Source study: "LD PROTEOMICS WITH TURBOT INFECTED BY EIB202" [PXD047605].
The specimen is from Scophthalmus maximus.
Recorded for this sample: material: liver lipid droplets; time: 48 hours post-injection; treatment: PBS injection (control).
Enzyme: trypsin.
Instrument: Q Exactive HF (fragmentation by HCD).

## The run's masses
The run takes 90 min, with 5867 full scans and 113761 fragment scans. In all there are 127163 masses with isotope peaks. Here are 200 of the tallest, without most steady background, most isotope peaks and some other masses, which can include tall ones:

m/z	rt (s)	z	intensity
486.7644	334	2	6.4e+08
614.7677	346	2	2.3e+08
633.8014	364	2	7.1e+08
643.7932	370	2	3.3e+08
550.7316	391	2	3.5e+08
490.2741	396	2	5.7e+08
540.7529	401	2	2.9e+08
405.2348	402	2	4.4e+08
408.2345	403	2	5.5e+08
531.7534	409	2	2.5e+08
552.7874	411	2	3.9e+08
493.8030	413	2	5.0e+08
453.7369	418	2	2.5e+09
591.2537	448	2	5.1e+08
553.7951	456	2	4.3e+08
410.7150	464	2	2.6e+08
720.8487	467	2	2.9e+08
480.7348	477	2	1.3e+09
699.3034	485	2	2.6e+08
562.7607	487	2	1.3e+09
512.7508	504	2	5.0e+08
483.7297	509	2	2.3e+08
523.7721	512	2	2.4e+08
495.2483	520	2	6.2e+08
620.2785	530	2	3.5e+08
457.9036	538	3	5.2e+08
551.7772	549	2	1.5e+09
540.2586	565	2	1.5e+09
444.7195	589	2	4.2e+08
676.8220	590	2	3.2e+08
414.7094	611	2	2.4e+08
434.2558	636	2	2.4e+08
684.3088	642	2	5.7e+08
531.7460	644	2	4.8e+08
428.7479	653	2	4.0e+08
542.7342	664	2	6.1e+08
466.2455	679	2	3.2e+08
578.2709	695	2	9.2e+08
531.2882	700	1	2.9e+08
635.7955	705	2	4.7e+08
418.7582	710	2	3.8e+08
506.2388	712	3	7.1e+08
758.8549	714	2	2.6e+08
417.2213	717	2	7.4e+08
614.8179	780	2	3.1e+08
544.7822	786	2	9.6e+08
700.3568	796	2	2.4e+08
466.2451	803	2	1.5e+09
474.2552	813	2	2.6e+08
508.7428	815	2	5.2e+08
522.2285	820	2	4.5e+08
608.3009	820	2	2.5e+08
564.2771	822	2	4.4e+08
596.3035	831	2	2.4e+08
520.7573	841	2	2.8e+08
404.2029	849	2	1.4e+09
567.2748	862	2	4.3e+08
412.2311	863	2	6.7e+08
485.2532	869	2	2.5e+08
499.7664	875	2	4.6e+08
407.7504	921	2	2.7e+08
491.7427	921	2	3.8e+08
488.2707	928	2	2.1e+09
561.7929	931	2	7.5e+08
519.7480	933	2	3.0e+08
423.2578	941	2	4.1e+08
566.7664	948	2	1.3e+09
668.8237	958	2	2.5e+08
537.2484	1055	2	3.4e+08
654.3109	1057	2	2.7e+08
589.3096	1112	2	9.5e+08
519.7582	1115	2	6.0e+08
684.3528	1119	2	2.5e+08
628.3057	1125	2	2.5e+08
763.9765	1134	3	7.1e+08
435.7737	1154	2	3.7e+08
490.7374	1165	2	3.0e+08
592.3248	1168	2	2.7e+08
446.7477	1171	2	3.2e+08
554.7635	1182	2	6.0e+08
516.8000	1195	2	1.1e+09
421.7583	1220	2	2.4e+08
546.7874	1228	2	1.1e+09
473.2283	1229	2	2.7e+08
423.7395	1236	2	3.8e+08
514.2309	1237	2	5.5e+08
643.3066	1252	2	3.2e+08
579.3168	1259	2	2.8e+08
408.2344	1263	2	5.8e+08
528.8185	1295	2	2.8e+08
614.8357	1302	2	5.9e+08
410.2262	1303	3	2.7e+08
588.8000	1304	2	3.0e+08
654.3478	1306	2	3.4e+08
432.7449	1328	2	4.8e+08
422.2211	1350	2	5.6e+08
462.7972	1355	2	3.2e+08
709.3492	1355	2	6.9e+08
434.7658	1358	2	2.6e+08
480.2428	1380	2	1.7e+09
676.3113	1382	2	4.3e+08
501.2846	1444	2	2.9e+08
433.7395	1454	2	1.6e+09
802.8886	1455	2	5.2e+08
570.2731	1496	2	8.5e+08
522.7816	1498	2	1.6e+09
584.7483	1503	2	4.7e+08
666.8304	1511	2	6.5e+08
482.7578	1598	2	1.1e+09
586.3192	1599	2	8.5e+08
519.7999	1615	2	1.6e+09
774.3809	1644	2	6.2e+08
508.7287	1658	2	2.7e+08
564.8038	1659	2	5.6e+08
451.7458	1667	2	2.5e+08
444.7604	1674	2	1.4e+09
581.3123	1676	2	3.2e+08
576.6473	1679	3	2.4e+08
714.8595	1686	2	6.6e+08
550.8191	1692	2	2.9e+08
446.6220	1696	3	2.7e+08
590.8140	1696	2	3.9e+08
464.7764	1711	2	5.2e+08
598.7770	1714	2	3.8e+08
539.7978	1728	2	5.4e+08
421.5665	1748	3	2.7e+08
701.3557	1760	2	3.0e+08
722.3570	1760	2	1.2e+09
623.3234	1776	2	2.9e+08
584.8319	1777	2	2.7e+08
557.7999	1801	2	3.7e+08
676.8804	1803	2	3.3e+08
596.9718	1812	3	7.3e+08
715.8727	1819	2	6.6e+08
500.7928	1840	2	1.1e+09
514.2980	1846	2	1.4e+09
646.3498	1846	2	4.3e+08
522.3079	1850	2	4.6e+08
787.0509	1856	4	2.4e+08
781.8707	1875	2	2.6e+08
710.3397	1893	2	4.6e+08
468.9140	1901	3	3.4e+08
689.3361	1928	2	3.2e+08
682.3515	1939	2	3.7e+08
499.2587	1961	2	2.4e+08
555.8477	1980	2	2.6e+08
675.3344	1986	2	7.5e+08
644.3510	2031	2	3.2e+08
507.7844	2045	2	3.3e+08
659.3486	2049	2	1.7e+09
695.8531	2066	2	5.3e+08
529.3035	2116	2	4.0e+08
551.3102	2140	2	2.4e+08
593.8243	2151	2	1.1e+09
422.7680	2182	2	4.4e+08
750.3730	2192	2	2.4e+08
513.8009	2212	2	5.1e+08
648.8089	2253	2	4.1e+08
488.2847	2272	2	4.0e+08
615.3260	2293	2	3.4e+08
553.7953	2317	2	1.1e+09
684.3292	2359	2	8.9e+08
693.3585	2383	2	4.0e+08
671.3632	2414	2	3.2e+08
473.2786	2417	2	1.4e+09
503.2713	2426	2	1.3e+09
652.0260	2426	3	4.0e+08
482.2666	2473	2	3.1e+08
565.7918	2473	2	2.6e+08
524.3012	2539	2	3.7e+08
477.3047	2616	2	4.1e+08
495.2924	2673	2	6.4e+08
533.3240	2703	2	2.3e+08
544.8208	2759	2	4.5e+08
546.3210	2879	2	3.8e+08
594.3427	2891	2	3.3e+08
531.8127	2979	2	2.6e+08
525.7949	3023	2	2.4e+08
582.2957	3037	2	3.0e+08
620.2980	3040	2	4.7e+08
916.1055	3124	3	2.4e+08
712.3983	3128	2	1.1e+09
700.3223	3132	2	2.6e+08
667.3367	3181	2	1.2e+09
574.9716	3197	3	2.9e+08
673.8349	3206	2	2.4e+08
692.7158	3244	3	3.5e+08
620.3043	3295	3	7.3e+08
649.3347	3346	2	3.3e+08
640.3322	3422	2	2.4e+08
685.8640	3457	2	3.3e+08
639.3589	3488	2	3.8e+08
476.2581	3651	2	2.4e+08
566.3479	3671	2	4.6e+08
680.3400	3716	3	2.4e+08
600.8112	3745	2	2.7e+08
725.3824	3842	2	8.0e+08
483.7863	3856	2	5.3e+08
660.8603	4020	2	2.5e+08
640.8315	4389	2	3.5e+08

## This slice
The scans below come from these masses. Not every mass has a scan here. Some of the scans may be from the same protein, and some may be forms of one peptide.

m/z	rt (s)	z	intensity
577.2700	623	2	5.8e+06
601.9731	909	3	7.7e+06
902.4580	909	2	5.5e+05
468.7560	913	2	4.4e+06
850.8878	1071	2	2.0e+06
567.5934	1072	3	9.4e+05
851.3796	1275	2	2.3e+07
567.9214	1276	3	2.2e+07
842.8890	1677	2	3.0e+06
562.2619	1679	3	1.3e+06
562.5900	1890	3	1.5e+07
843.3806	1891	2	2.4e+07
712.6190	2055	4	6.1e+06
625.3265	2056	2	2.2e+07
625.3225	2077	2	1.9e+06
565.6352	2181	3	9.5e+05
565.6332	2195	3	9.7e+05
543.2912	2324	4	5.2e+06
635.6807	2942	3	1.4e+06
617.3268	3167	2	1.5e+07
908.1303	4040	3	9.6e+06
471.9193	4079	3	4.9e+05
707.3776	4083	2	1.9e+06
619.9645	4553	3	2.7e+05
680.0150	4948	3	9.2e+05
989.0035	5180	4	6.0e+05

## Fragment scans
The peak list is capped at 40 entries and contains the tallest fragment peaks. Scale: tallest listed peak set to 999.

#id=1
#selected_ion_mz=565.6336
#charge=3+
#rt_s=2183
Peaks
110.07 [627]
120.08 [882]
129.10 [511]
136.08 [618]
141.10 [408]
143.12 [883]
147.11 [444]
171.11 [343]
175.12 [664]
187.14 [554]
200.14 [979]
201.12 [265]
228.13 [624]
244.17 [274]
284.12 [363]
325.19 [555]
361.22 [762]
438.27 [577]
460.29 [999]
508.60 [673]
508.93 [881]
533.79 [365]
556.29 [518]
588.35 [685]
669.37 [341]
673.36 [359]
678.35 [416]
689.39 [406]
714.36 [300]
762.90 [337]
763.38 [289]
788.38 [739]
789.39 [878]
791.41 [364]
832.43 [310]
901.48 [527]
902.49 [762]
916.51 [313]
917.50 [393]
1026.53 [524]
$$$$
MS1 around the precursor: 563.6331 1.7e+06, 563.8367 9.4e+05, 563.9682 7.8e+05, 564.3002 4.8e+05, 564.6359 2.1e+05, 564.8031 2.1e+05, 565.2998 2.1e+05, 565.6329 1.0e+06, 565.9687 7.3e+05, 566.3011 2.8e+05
Call: LGFTHLYSSTQVSVR
Match probability: 0.99
Identified fragments: 110.07 imm. H, 120.08 imm. F, 136.08 imm. Y, 143.12 a2, 171.11 b2, 175.12 y1, 200.14 int(QV-CO), 228.13 int(QV), 361.22 y3, 460.29 y4, 508.93 y13^3+, 556.29 b5, 588.35 y5, 669.37 b6, 689.39 y6, 762.90 y13^2+, 791.41 y14^2+, 832.43 b7, 1026.53 y9

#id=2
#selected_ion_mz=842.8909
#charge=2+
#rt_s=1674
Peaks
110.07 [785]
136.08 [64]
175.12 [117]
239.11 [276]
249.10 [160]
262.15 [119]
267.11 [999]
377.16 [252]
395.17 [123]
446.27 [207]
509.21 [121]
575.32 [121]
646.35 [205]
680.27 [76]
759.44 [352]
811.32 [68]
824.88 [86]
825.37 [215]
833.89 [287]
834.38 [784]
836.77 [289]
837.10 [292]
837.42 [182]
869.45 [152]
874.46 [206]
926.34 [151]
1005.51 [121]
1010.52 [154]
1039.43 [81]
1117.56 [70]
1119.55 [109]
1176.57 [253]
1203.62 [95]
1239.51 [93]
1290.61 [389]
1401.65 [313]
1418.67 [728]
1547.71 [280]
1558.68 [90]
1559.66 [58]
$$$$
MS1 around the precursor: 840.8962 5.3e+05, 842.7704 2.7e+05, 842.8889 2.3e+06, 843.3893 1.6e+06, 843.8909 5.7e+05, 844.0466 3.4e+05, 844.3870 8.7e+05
Call: HEQNGNMDLAEALSR
Match probability: 0.99
Identified fragments: 110.07 imm. H, 175.12 y1, 239.11 a2, 249.10 b2-H2O, 262.15 y2, 267.11 b2, 377.16 b3-H2O, 395.17 b3, 446.27 y4, 509.21 b4, 575.32 y5, 646.35 y6, 680.27 b6, 759.44 y7, 811.32 b7, 833.89 p-H2O^2+, 834.38 p-NH3^2+, 874.46 y8, 926.34 b8, 1005.51 y9, 1039.43 b9, 1119.55 y10, 1176.57 y11, 1239.51 b11, 1290.61 y12, 1401.65 y13-NH3, 1418.67 y13, 1547.71 y14

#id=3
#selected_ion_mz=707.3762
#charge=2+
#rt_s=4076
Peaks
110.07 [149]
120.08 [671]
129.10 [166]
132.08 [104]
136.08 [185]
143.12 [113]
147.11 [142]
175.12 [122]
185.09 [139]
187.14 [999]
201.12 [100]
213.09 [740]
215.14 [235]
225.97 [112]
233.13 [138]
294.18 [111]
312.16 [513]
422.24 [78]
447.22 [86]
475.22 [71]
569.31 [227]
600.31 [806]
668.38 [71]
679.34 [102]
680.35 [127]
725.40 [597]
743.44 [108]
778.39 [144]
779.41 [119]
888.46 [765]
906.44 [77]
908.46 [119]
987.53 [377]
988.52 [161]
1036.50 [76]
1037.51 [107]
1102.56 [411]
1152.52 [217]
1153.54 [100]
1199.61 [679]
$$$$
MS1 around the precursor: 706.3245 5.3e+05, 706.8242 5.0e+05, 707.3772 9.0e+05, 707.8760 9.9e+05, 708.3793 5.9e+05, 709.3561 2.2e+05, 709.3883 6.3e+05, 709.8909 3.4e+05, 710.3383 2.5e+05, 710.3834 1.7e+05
Call: TLPDVYGVFQFK
Match probability: 0.99
Identified fragments: 120.08 imm. F, 129.10 y1-H2O, 136.08 imm. Y, 147.11 y1, 185.09 int(PD-CO), 187.14 a2, 213.09 int(PD), 215.14 b2, 294.18 y2, 312.16 int(PDV), 422.24 y3, 475.22 int(PDVY), 569.31 y4, 600.31 y10^2+, 668.38 y5, 725.40 y6, 888.46 y7, 987.53 y8, 1102.56 y9, 1199.61 y10

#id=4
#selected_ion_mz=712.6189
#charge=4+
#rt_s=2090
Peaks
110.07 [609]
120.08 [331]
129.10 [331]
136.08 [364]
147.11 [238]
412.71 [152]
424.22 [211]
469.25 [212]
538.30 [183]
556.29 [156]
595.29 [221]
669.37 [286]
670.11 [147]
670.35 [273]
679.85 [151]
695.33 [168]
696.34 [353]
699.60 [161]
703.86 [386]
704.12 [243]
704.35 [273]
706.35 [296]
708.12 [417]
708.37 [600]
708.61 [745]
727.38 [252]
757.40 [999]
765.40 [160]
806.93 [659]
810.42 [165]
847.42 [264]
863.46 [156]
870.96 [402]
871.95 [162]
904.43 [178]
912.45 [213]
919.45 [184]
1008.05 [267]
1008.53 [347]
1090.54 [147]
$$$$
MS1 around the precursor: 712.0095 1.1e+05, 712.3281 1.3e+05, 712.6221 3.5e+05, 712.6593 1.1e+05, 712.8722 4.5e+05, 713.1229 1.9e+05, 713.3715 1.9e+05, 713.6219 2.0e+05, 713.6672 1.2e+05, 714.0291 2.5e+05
Call: LGFTHLYSSTQVSVRPLQHTQYER
Match probability: 0.90
Identified fragments: 110.07 imm. H, 120.08 imm. F, 136.08 imm. Y, 538.30 y13^3+, 556.29 b5, 595.29 y4, 669.37 b6, 696.34 y5, 708.12 p-H2O^4+, 708.37 p-NH3^4+, 757.40 y12^2+, 806.93 y13^2+, 810.42 y20^3+, 870.96 y14^2+, 919.45 b8, 1008.05 b18^2+, 1008.53 y17^2+

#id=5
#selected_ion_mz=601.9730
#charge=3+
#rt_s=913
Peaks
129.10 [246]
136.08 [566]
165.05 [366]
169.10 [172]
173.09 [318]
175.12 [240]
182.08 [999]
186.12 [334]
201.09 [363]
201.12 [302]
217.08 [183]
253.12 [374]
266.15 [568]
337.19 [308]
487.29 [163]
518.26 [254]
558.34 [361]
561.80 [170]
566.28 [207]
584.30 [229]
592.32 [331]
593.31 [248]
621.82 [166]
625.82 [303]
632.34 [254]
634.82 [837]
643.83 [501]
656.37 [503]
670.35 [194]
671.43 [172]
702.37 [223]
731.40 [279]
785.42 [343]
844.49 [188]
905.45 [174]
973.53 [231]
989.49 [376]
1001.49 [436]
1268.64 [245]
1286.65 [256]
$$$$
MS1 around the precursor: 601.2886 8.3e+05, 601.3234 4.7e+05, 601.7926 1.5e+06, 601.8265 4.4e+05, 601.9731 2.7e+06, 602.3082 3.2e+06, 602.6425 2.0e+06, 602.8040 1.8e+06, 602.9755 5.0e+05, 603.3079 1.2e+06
Call: VGAVTHHPVGETTPPAAY
Match probability: 0.90
Identified fragments: 129.10 a2, 136.08 imm. Y, 182.08 y1, 253.12 y2, 266.15 int(PPA), 337.19 int(PPAA), 518.26 y5, 584.30 b12-H2O^2+, 593.31 b12^2+, 634.82 b13-H2O^2+, 643.83 b13^2+, 702.37 b7, 1268.64 b13-H2O, 1286.65 b13

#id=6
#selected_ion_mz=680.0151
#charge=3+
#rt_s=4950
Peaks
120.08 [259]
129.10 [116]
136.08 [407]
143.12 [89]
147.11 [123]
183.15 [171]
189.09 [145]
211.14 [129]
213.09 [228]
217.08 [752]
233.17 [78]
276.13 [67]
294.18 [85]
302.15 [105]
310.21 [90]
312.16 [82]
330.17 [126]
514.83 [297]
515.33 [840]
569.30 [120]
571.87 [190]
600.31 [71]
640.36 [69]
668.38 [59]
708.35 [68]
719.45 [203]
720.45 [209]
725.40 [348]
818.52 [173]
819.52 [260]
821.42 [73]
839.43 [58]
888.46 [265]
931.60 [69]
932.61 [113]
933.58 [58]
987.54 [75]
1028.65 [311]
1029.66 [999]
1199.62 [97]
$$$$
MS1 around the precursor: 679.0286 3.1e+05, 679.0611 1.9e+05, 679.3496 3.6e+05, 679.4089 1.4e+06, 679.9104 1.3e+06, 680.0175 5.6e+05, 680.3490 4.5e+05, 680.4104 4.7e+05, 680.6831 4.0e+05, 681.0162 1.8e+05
Relative to scan 3, this peptide measures about 624.29 Da heavier. Shared peaks include scan 3's y2, y4, y5, y6, y7, y8, y10 and y10^2+. Shifted by that mass: that scan's b2 to 839.43 (b7 here).
Call: YSVQFTLPDVYGVFQFK
Match probability: 0.99
Identified fragments: 120.08 imm. F, 129.10 y1-H2O, 136.08 imm. Y, 147.11 y1, 294.18 y2, 312.16 int(PDV), 569.30 y4, 600.31 y10^2+, 668.38 y5, 708.35 b6-H2O, 725.40 y6, 821.42 b7-H2O, 839.43 b7, 888.46 y7, 987.54 y8, 1199.62 y10
Further peaks fit a co-eluting peptide: SELPLVIQAFLK (2+), giving 217.08 b2, 330.17 b3, 818.52 y7, 931.60 y8, 1028.65 y9

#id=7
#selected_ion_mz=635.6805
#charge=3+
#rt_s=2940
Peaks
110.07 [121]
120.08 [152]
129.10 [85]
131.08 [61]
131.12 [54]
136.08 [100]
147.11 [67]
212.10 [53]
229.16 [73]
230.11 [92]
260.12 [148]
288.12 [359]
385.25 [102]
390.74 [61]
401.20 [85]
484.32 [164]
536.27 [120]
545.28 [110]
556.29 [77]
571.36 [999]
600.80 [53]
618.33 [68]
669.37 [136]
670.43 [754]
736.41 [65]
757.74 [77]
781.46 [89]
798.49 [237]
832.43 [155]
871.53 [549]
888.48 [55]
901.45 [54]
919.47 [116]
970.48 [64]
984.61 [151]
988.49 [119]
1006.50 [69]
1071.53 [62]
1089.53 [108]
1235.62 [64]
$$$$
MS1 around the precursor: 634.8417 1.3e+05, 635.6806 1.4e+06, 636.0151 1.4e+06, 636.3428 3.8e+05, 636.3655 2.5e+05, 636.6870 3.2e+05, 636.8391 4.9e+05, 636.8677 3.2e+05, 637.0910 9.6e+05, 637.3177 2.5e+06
Compared with scan 1, this peptide measures about 210.14 Da heavier. Recurring here: scan 1's b5, b6 and b7. Moved by the same mass: scan 1's y1 to 385.25 (y3 here), y3 to 571.36 (y5 here), y4 to 670.43 (y6 here), y5 to 798.49 (y7 here).
Call: LGFTHLYSSTQVSVRPL
Match probability: 0.99
Identified fragments: 110.07 imm. H, 120.08 imm. F, 136.08 imm. Y, 212.10 int(TQ-H2O), 229.16 y2, 230.11 int(TQ), 385.25 y3, 390.74 y7-H2O^2+, 484.32 y4, 545.28 b10-H2O^2+, 556.29 b5, 571.36 y5, 669.37 b6, 670.43 y6, 781.46 y7-NH3, 798.49 y7, 832.43 b7, 901.45 b8-H2O, 919.47 b8, 988.49 b9-H2O, 1006.50 b9, 1089.53 b10-H2O, 1235.62 b11

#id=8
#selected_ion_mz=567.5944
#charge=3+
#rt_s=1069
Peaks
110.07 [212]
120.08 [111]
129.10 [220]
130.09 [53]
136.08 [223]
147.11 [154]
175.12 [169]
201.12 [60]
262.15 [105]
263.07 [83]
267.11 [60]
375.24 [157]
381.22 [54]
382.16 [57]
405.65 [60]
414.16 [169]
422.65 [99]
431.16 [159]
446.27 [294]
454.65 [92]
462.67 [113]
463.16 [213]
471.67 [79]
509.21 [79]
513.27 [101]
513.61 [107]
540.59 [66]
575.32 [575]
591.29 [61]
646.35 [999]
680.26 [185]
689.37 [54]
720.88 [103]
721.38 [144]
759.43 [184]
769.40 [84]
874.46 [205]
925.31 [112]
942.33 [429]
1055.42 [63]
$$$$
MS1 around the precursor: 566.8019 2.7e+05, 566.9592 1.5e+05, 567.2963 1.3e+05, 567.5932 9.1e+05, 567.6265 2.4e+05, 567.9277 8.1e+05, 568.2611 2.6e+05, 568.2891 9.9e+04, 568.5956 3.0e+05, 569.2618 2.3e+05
Compared with scan 2, the neutral mass is about 15.99 Da heavier. Recurring here: scan 2's b6, y1, y2, y4, y5, y6, y7 and y8. Moved by the same mass: that scan's b8 to 942.33, b9 to 1055.42.
Call: HEQNGNM[Oxidation]DLAEALSR
Match probability: 0.99
Identified fragments: 110.07 imm. H, 175.12 y1, 201.12 int(LS), 262.15 y2, 263.07 int(M[Oxidation]D), 267.11 b2, 375.24 y3, 405.65 b7-NH3^2+, 414.16 b7^2+, 446.27 y4, 462.67 b8-H2O^2+, 463.16 b8-NH3^2+, 471.67 b8^2+, 509.21 b4, 575.32 y5, 646.35 y6, 680.26 b6, 759.43 y7, 874.46 y8, 925.31 b8-NH3, 942.33 b8, 1055.42 b9

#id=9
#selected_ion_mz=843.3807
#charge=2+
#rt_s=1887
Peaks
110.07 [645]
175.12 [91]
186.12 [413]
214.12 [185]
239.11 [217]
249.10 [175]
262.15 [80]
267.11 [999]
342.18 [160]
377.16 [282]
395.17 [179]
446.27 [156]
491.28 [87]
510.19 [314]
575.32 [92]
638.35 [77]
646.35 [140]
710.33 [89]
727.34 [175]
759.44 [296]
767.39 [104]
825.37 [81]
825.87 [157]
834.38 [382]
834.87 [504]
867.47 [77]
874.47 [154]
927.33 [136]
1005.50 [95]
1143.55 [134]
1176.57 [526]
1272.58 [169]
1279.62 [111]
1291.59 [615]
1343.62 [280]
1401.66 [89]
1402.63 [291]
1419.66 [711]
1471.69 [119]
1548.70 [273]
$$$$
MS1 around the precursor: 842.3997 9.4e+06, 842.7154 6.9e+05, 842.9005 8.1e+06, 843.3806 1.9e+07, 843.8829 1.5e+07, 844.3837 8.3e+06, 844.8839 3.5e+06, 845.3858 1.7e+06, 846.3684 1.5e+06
Against scan 2, this peptide measures about 0.98 Da heavier. The peaks in common include that scan's y2, y4, y5, y6, y7, y8, y9 and y11. Moved by the same mass: that scan's b4 to 510.19, b8 to 927.33, y12 to 1291.59, y13 to 1419.66, y14 to 1548.70.
Call: HEQN[Deamidated]GNMDLAEALSR
Match probability: 0.99
Identified fragments: 110.07 imm. H, 175.12 y1, 239.11 a2, 249.10 b2-H2O, 262.15 y2, 267.11 b2, 377.16 b3-H2O, 395.17 b3, 446.27 y4, 510.19 b4, 575.32 y5, 646.35 y6, 710.33 y13^2+, 759.44 y7, 834.38 p-H2O^2+, 834.87 p-NH3^2+, 874.47 y8, 927.33 b8, 1005.50 y9, 1176.57 y11, 1291.59 y12, 1402.63 y13-NH3, 1419.66 y13, 1548.70 y14

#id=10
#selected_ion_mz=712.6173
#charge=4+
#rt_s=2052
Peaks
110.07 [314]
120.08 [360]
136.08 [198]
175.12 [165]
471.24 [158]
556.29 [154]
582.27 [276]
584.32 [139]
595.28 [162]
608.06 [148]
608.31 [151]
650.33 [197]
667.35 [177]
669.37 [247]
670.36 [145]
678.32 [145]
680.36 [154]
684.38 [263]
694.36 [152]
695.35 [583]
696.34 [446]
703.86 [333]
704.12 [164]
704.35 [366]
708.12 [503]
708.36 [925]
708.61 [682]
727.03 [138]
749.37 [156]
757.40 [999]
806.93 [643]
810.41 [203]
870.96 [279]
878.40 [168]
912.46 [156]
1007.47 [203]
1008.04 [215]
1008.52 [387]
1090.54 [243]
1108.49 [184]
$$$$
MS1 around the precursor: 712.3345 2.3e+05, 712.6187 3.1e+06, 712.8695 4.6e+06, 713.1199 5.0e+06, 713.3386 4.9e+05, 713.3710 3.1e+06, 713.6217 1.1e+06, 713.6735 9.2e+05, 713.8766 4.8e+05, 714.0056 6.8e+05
The same precursor as scan 4. Recurring here: scan 4's b18^2+, y4, y5, y12^2+, y13^2+, y14^2+, y17^2+ and y20^3+.
Call: LGFTHLYSSTQVSVRPLQHTQYER
Match probability: 0.90
Identified fragments: 110.07 imm. H, 120.08 imm. F, 136.08 imm. Y, 175.12 y1, 556.29 b5, 595.28 y4, 669.37 b6, 678.32 y5-H2O, 696.34 y5, 708.12 p-H2O^4+, 708.36 p-NH3^4+, 708.61 p-NH3^4+ isotope, 727.03 y18^3+, 757.40 y12^2+, 806.93 y13^2+, 810.41 y20^3+, 870.96 y14^2+, 1008.04 b18^2+, 1008.52 y17^2+

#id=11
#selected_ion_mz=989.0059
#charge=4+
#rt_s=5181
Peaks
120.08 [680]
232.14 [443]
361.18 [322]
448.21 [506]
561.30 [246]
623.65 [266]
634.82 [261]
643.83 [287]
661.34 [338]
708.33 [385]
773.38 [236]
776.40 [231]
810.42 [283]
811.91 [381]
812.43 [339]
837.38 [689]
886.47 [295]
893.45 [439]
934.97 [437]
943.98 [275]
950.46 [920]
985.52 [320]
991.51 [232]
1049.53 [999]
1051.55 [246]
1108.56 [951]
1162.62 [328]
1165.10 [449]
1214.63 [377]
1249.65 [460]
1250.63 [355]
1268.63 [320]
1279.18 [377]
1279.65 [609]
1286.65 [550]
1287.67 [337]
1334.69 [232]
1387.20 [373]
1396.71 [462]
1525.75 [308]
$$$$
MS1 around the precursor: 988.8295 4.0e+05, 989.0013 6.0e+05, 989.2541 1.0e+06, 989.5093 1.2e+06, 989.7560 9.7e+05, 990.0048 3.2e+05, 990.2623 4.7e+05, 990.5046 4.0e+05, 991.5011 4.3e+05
Call: VGAVTHHPVGETTPPAAYTITDLVEFSIVIEM[Oxidation]LSEGR
Match probability: 0.99
Identified fragments: 120.08 imm. F, 232.14 y2, 361.18 y3, 448.21 y4, 561.30 y5, 634.82 b13-H2O^2+, 643.83 b13^2+, 708.33 y6, 773.38 y7-CH4SO, 776.40 b16^2+, 811.91 b17^2+, 837.38 y7, 886.47 y8-CH4SO, 893.45 b18^2+, 934.97 b19-H2O^2+, 943.98 b19^2+, 950.46 y8, 991.51 b20-H2O^2+, 1049.53 y9, 1108.56 b22^2+, 1162.62 y10, 1165.10 b23^2+, 1214.63 b24^2+, 1249.65 y11, 1268.63 b13-H2O, 1286.65 b13, 1387.20 b27-H2O^2+, 1396.71 y12, 1525.75 y13

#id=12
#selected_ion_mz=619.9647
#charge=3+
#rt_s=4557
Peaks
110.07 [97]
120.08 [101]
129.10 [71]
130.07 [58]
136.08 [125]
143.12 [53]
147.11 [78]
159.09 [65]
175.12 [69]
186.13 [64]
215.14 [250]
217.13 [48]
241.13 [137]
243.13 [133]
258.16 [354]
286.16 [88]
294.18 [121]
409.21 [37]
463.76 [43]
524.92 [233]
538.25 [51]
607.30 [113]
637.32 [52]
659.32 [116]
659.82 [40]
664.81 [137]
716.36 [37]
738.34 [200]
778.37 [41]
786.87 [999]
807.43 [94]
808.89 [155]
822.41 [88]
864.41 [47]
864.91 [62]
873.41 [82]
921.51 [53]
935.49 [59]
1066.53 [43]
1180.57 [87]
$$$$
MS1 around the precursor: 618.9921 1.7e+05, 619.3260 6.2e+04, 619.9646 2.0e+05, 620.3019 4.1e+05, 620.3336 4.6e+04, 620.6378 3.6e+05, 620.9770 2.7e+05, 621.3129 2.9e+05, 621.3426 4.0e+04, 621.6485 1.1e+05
Call: WVPFDGDDIQLEFVR with a sodium ion in place of a proton (+21.982 Da); the site is not settled
Match probability: 0.40
Identified fragments: 120.08 imm. F, 159.09 imm. W, 175.12 y1, 258.16 a2, 286.16 b2, 463.76 y7^2+, 524.92 y13^3+, 607.30 y10^2+, 664.81 y11^2+, 738.34 y12^2+, 786.87 y13^2+

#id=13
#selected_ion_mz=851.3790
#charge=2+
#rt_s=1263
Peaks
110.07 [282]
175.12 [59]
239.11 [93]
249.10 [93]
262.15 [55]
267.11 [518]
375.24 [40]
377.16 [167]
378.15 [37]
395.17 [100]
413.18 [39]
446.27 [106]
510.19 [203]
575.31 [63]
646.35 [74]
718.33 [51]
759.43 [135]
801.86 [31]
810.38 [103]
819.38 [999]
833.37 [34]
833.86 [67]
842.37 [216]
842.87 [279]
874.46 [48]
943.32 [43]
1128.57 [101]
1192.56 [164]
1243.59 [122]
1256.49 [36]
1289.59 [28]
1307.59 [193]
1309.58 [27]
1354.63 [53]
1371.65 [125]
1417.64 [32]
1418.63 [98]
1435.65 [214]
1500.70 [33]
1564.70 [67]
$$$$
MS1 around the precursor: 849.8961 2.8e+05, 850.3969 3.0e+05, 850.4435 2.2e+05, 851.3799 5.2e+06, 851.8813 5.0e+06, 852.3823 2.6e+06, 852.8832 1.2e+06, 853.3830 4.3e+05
Relative to scan 8, this peptide measures about 0.98 Da heavier. Recurring here: that scan's y1, y2, y3, y4, y5, y6, y7 and y8. Shifted by that mass: that scan's b4 to 510.19, b8 to 943.32.
Call: HEQN[Deamidated]GNM[Oxidation]DLAEALSR
Match probability: 0.99
Identified fragments: 110.07 imm. H, 175.12 y1, 239.11 a2, 249.10 b2-H2O, 262.15 y2, 267.11 b2, 375.24 y3, 377.16 b3-H2O, 395.17 b3, 446.27 y4, 510.19 b4, 575.31 y5, 646.35 y6, 718.33 y13^2+, 759.43 y7, 819.38 p-CH4SO^2+, 842.37 p-H2O^2+, 842.87 p-NH3^2+, 874.46 y8, 943.32 b8, 1128.57 y11-CH4SO, 1192.56 y11, 1243.59 y12-CH4SO, 1256.49 b11, 1289.59 y12-H2O, 1307.59 y12, 1371.65 y13-CH4SO, 1417.64 y13-H2O, 1418.63 y13-NH3, 1435.65 y13, 1500.70 y14-CH4SO, 1564.70 y14

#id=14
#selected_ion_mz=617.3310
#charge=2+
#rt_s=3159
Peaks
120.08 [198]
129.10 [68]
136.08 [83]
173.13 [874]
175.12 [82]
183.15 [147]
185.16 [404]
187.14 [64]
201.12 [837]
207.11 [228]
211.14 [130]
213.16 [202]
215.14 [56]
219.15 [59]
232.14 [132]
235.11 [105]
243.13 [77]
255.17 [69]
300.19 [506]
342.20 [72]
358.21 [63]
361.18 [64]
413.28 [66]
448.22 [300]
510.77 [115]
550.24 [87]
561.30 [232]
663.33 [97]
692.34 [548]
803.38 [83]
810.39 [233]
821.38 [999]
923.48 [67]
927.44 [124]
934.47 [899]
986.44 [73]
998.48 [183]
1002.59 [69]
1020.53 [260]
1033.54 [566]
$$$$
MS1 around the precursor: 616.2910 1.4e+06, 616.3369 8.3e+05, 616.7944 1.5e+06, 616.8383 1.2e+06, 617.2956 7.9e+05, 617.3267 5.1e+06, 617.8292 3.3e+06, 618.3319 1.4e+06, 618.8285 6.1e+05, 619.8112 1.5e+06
Compared with scan 11, the neutral mass is about 2719.35 Da lighter. The peaks in common include that scan's y2, y3, y4 and y5.
Call: SIVIEMLSEGR
Match probability: 0.99
Identified fragments: 173.13 a2, 175.12 y1, 185.16 int(IV-CO), 201.12 b2, 213.16 int(IV), 215.14 int(IE-CO), 232.14 y2, 243.13 int(IE), 300.19 b3, 342.20 int(VIE), 361.18 y3, 413.28 b4, 448.22 y4, 561.30 y5, 692.34 y6, 803.38 y7-H2O, 821.38 y7, 934.47 y8, 1033.54 y9

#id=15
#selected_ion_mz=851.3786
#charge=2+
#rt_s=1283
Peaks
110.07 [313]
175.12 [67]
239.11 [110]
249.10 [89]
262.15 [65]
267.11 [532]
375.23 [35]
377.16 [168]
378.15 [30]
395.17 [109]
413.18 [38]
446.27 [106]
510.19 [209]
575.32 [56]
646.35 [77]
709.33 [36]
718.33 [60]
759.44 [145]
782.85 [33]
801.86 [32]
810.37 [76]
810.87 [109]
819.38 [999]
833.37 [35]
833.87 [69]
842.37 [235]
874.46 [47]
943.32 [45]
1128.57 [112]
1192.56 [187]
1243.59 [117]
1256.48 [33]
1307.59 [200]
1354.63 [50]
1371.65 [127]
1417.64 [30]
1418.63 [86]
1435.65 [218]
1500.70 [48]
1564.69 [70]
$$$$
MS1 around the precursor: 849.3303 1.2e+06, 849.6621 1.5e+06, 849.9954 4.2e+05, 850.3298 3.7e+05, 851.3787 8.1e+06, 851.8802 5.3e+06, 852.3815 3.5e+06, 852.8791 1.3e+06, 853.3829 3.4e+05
Same precursor as scan 13 and at about the same time. Shared peaks include scan 13's y6, y7, y8, y11, y12, y13, y13^2+ and y14.
Call: HEQN[Deamidated]GNM[Oxidation]DLAEALSR
Match probability: 0.99
Identified fragments: 110.07 imm. H, 175.12 y1, 239.11 a2, 249.10 b2-H2O, 262.15 y2, 267.11 b2, 375.23 y3, 377.16 b3-H2O, 395.17 b3, 446.27 y4, 510.19 b4, 575.32 y5, 646.35 y6, 709.33 y13-H2O^2+, 718.33 y13^2+, 759.44 y7, 782.85 y14^2+, 819.38 p-CH4SO^2+, 842.37 p-H2O^2+, 874.46 y8, 943.32 b8, 1128.57 y11-CH4SO, 1192.56 y11, 1243.59 y12-CH4SO, 1256.48 b11, 1307.59 y12, 1371.65 y13-CH4SO, 1417.64 y13-H2O, 1418.63 y13-NH3, 1435.65 y13, 1500.70 y14-CH4SO, 1564.69 y14

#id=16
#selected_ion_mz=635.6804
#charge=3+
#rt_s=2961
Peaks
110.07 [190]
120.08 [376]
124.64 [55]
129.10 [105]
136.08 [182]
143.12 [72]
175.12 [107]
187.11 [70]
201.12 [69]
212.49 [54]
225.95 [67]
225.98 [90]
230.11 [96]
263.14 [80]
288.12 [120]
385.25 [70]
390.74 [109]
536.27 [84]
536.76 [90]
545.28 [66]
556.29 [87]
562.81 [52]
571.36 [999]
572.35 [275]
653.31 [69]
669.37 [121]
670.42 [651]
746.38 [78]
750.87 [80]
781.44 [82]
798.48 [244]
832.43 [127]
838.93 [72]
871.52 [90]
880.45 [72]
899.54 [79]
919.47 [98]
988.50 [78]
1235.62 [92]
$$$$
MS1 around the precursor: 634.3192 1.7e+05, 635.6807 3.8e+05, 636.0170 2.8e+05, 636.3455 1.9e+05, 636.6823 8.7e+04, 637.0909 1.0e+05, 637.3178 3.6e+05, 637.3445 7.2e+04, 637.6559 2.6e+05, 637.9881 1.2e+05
Same precursor as scan 7 and at about the same time. The peaks in common include that scan's b6, b7, b8, b11, y3, y5, y6 and y7.
Call: LGFTHLYSSTQVSVRPL
Match probability: 0.99
Identified fragments: 110.07 imm. H, 120.08 imm. F, 136.08 imm. Y, 143.12 a2, 187.11 int(VS), 230.11 int(TQ), 385.25 y3, 390.74 y7-H2O^2+, 545.28 b10-H2O^2+, 556.29 b5, 571.36 y5, 669.37 b6, 670.42 y6, 781.44 y7-NH3, 798.48 y7, 832.43 b7, 838.93 b15^2+, 899.54 y8, 919.47 b8, 988.50 b9-H2O, 1235.62 b11

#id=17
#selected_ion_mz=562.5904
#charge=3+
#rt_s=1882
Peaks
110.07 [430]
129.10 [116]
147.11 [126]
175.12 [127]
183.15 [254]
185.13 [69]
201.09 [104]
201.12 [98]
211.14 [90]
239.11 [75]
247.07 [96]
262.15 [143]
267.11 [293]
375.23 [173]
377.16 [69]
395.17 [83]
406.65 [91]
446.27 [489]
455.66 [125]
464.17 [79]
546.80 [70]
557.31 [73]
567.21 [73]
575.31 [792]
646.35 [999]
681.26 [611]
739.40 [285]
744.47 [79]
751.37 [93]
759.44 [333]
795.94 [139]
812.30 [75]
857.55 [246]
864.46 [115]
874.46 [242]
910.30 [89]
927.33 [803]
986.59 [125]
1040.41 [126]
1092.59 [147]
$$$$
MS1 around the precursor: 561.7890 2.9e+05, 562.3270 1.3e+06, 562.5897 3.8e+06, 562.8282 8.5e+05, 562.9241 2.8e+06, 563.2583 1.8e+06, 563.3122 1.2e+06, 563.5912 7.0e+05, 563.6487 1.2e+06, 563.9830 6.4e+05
The same neutral mass as scan 9, at another charge and at about the same time. The peaks in common include scan 9's b8, y1, y2, y4, y5, y6, y7 and y8.
Call: HEQN[Deamidated]GNMDLAEALSR
Match probability: 0.90
Next best: HEQNGN[Deamidated]MDLAEALSR 0.05
These differ only in where the modification sits.
Identified fragments for the leading candidate: 110.07 imm. H, 175.12 y1, 185.13 int(LA), 201.09 int(AE), 201.12 int(LS), 239.11 a2, 247.07 int(MD), 262.15 y2, 267.11 b2, 375.23 y3, 377.16 b3-H2O, 395.17 b3, 406.65 b7^2+, 446.27 y4, 455.66 b8-NH3^2+, 464.17 b8^2+, 557.31 y5-H2O, 575.31 y5, 646.35 y6, 681.26 b6, 759.44 y7, 812.30 b7, 874.46 y8, 910.30 b8-NH3, 927.33 b8, 1040.41 b9

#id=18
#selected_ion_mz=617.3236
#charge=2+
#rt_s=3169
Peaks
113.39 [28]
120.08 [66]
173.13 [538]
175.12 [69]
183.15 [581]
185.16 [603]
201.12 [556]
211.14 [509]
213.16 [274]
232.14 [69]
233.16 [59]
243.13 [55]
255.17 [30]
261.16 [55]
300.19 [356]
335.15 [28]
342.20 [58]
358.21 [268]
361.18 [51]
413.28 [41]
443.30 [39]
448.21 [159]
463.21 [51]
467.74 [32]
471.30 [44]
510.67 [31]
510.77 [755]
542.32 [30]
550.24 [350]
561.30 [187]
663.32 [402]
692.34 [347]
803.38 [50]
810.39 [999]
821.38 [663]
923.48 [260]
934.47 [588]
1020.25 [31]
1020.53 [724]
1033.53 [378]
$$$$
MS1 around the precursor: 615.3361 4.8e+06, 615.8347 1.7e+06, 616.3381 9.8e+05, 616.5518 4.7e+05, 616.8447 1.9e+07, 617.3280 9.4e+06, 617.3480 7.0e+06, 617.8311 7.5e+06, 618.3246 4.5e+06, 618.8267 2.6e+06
The same precursor as scan 14 and at about the same time. Shared peaks include that scan's y2, y3, y4, y5, y6, y7, y8 and y9.
Call: SIVIEMLSEGR
Match probability: 0.90
Identified fragments: 173.13 a2, 175.12 y1, 201.12 b2, 232.14 y2, 300.19 b3, 342.20 int(VIE), 361.18 y3, 413.28 b4, 448.21 y4, 467.74 y8^2+, 542.32 b5, 561.30 y5, 692.34 y6, 821.38 y7, 934.47 y8, 1033.53 y9

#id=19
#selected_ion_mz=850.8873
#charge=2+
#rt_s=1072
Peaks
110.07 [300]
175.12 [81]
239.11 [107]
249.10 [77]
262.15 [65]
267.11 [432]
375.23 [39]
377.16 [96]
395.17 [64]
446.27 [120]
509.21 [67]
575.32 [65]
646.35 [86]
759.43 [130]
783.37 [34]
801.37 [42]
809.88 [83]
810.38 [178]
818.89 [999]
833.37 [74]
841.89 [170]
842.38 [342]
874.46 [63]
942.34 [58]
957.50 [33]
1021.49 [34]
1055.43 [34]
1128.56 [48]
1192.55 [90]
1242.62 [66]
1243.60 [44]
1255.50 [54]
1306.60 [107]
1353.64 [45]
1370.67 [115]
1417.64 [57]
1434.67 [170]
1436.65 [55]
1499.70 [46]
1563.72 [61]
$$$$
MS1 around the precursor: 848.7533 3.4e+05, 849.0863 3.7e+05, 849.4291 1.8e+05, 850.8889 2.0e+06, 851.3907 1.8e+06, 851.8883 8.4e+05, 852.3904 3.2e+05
Same neutral mass as scan 8, at another charge and at about the same time. Shared peaks include that scan's y1, y2, y3, y4, y5, y6, y7 and y8.
Call: HEQNGNM[Oxidation]DLAEALSR
Match probability: 0.99
Identified fragments: 110.07 imm. H, 175.12 y1, 239.11 a2, 249.10 b2-H2O, 262.15 y2, 267.11 b2, 375.23 y3, 377.16 b3-H2O, 395.17 b3, 446.27 y4, 509.21 b4, 575.32 y5, 646.35 y6, 759.43 y7, 818.89 p-CH4SO^2+, 841.89 p-H2O^2+, 842.38 p-NH3^2+, 874.46 y8, 942.34 b8, 957.50 y9-CH4SO, 1021.49 y9, 1055.43 b9, 1128.56 y11-CH4SO, 1255.50 b11, 1306.60 y12, 1370.67 y13-CH4SO, 1417.64 y13-NH3, 1434.67 y13, 1499.70 y14-CH4SO, 1563.72 y14

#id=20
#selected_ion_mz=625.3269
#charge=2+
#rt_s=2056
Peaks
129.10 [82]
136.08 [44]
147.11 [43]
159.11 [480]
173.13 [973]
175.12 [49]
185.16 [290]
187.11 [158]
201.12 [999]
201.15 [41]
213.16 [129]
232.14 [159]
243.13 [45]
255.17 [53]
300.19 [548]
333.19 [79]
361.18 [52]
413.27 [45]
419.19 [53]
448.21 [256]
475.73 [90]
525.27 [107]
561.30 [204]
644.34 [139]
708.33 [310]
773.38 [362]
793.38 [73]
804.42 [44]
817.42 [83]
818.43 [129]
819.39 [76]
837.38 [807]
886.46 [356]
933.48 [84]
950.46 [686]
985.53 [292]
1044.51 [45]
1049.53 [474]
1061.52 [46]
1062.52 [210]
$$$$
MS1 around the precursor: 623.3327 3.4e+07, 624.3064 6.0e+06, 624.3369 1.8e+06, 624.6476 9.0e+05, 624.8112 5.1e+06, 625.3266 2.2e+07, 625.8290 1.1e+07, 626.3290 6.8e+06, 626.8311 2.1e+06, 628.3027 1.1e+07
Against scan 14, the neutral mass is about 15.99 Da heavier. The peaks in common include scan 14's b2, b3, b4, y1, y2, y3, y4 and y5. Shifted by that mass: that scan's y6 to 708.33, y7 to 837.38, y8 to 950.46, y9 to 1049.53.
Call: SIVIEM[Oxidation]LSEGR
Match probability: 0.99
Identified fragments: 173.13 a2, 175.12 y1, 185.16 int(IV-CO), 201.12 b2, 213.16 int(IV), 232.14 y2, 243.13 int(IE), 300.19 b3, 361.18 y3, 413.27 b4, 419.19 y7^2+, 448.21 y4, 475.73 y8^2+, 525.27 y9^2+, 561.30 y5, 644.34 y6-CH4SO, 708.33 y6, 773.38 y7-CH4SO, 837.38 y7, 886.46 y8-CH4SO, 950.46 y8, 985.53 y9-CH4SO, 1049.53 y9

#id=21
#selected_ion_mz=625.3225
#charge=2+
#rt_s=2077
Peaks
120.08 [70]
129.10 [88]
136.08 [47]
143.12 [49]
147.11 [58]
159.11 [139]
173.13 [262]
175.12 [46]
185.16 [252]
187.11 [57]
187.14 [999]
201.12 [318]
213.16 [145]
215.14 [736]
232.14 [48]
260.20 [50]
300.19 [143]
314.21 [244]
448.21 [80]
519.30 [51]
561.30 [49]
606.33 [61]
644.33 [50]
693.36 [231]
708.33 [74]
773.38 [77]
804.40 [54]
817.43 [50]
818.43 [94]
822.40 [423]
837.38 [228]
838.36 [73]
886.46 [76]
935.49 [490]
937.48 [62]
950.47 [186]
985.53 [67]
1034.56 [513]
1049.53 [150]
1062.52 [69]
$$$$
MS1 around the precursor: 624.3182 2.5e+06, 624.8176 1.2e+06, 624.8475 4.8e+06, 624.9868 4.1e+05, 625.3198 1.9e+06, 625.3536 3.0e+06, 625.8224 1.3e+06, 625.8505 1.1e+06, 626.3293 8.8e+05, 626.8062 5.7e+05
Same precursor as scan 20 and at about the same time. Recurring here: scan 20's y1, y2, y4, y5, y6, y7, y8 and y9.
Call: SIVIEM[Oxidation]LSEGR
Match probability: 0.90
Identified fragments: 173.13 a2, 175.12 y1, 201.12 b2, 232.14 y2, 300.19 b3, 448.21 y4, 561.30 y5, 644.33 y6-CH4SO, 708.33 y6, 773.38 y7-CH4SO, 837.38 y7, 886.46 y8-CH4SO, 950.47 y8, 985.53 y9-CH4SO, 1049.53 y9

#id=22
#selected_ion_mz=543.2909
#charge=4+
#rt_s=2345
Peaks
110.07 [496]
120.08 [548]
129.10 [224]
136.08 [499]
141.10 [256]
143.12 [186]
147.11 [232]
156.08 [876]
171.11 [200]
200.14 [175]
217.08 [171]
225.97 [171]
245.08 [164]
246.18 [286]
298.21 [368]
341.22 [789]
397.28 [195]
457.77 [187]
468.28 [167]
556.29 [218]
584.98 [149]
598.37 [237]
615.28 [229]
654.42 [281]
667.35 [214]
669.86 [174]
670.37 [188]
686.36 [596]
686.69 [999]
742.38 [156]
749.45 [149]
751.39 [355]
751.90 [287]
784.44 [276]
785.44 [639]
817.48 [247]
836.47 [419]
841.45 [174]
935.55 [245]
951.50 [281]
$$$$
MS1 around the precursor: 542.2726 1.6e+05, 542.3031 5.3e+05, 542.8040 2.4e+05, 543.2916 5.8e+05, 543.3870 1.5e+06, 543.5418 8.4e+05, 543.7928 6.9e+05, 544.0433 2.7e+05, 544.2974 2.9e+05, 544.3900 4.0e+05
Relative to scan 7, this peptide measures about 265.11 Da heavier. The peaks in common include scan 7's b5. Moved by the same mass: scan 7's y4 to 749.45 (y6 here), y5 to 836.47 (y7 here), y6 to 935.55 (y8 here).
Call: LGFTHLYSSTQVSVRPLQH
Match probability: 0.99
Identified fragments: 110.07 imm. H, 120.08 imm. F, 136.08 imm. Y, 143.12 a2, 156.08 y1, 171.11 b2, 468.28 y8^2+, 556.29 b5, 667.35 y17^3+, 669.86 y12^2+, 686.36 y18^3+, 686.69 y18^3+ isotope, 742.38 y13-H2O^2+, 749.45 y6, 751.39 y13^2+, 836.47 y7, 935.55 y8

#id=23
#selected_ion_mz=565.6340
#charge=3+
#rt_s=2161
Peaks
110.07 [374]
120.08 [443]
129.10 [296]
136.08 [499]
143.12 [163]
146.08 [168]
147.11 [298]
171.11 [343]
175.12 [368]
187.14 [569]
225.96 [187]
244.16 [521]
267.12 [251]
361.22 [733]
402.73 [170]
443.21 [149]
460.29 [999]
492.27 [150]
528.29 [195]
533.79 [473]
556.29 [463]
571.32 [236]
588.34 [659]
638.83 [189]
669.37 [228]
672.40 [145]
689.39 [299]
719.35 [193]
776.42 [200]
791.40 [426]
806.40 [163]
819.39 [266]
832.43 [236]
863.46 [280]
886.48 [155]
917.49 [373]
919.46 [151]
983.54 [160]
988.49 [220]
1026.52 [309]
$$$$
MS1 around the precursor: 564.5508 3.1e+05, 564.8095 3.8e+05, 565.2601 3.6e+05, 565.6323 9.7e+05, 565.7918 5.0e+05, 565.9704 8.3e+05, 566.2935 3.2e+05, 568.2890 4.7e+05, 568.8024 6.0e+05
The same precursor as scan 1 and at about the same time. The peaks in common include that scan's b7, y1, y3, y4, y5, y6, y9 and y14^2+.
Call: LGFTHLYSSTQVSVR
Match probability: 0.99
Identified fragments: 110.07 imm. H, 120.08 imm. F, 136.08 imm. Y, 143.12 a2, 171.11 b2, 175.12 y1, 361.22 y3, 460.29 y4, 528.29 a5, 556.29 b5, 571.32 y5-NH3, 588.34 y5, 638.83 y11^2+, 669.37 b6, 689.39 y6, 776.42 y7, 791.40 y14^2+, 832.43 b7, 863.46 y8, 919.46 b8, 988.49 b9-H2O, 1026.52 y9

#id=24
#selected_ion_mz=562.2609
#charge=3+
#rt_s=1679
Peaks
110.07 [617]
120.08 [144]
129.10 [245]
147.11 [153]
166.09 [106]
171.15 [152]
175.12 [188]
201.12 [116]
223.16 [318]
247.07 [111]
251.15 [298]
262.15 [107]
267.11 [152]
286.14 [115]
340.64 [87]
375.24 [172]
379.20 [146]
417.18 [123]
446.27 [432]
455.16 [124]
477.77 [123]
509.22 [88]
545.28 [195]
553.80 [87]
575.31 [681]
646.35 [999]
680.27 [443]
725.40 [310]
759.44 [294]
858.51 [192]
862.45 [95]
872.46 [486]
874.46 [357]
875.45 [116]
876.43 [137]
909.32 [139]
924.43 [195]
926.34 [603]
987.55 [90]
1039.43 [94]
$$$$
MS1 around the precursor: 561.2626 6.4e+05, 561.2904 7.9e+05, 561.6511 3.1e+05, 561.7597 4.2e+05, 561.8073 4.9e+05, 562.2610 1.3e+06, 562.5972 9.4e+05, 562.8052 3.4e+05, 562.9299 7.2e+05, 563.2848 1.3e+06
The same neutral mass as scan 2, at another charge and at about the same time. The peaks in common include scan 2's b9, y1, y2, y4, y5, y6, y7 and y8.
Call: HEQNGNMDLAEALSR
Match probability: 0.99
Identified fragments: 110.07 imm. H, 175.12 y1, 201.12 int(LS), 247.07 int(MD), 262.15 y2, 267.11 b2, 340.64 b6^2+, 375.24 y3, 446.27 y4, 455.16 b8-NH3^2+, 509.22 b4, 575.31 y5, 646.35 y6, 680.27 b6, 759.44 y7, 874.46 y8, 909.32 b8-NH3, 926.34 b8, 1039.43 b9

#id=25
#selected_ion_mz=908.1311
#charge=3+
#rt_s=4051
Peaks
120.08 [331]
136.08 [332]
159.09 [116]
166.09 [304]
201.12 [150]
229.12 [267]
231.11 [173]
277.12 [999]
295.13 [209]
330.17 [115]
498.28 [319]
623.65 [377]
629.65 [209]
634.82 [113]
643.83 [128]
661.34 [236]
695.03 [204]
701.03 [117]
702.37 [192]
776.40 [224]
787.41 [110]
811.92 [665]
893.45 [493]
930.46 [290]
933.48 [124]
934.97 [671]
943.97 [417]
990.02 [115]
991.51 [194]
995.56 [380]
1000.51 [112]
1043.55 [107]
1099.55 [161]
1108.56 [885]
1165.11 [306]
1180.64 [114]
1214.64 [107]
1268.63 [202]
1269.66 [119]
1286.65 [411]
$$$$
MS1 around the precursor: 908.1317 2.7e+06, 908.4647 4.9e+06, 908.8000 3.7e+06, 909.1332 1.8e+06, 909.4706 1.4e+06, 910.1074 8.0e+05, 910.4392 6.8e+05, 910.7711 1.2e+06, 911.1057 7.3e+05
Relative to scan 5, this peptide measures about 918.47 Da heavier. The peaks in common include scan 5's b7, b13 and b13^2+.
Call: VGAVTHHPVGETTPPAAYTITDLVEF
Match probability: 0.90
Identified fragments: 120.08 imm. F, 136.08 imm. Y, 166.09 y1, 201.12 int(VT), 229.12 int(DL), 277.12 y2-H2O, 295.13 y2, 330.17 int(ITD), 634.82 b13-H2O^2+, 643.83 b13^2+, 702.37 b7, 776.40 b16^2+, 811.92 b17^2+, 893.45 b18^2+, 934.97 b19-H2O^2+, 943.97 b19^2+, 991.51 b20-H2O^2+, 1000.51 b20^2+, 1099.55 b22-H2O^2+, 1108.56 b22^2+, 1165.11 b23^2+, 1214.64 b24^2+, 1268.63 b13-H2O, 1286.65 b13

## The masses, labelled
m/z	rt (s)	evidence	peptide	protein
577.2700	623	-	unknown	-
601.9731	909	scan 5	VGAVTHHPVGETTPPAAY	ddost
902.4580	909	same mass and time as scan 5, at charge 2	VGAVTHHPVGETTPPAAY	ddost
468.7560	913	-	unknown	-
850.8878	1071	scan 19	HEQNGNM[Oxidation]DLAEALSR	ddost
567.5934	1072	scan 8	HEQNGNM[Oxidation]DLAEALSR	ddost
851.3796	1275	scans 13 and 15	HEQN[Deamidated]GNM[Oxidation]DLAEALSR	ddost
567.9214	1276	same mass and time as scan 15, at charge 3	HEQN[Deamidated]GNM[Oxidation]DLAEALSR	ddost
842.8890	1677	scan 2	HEQNGNMDLAEALSR	ddost
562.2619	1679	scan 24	HEQNGNMDLAEALSR	ddost
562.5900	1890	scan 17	HEQN[Deamidated]GNMDLAEALSR (site uncertain)	ddost
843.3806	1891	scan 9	HEQN[Deamidated]GNMDLAEALSR	ddost
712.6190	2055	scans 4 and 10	LGFTHLYSSTQVSVRPLQHTQYER	ddost
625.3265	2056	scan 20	SIVIEM[Oxidation]LSEGR	ddost
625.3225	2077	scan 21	SIVIEM[Oxidation]LSEGR	ddost
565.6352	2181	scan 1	LGFTHLYSSTQVSVR	ddost
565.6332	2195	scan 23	LGFTHLYSSTQVSVR	ddost
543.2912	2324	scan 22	LGFTHLYSSTQVSVRPLQH	ddost
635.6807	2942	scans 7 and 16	LGFTHLYSSTQVSVRPL	ddost
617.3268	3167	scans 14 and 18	SIVIEMLSEGR	ddost
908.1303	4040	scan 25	VGAVTHHPVGETTPPAAYTITDLVEF	ddost
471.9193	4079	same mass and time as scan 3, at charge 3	TLPDVYGVFQFK	ddost
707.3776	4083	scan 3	TLPDVYGVFQFK	ddost
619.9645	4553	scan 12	WVPFDGDDIQLEFVR, carrying a sodium ion in place of a proton (+21.982 Da) at an undetermined site (only a guess)	ddost, if the peptide is right
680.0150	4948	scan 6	YSVQFTLPDVYGVFQFK	ddost
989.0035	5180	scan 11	VGAVTHHPVGETTPPAAYTITDLVEFSIVIEM[Oxidation]LSEGR	ddost

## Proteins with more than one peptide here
- Scans 1, 2, 3, 4, 5, 6, 7, 8, 9, 10, 11, 13, 14, 15, 16, 17, 18, 19, 20, 21, 22, 23, 24 and 25: 11 peptides of Dolichyl-diphosphooligosaccharide--protein glycosyltransferase 48 kDa subunit (ddost, A0A2U9BYS6). These scans cover residues 293-307, 318-354, 385-401 and 407-430 of its 466 residues. Scan 12 may belong here too.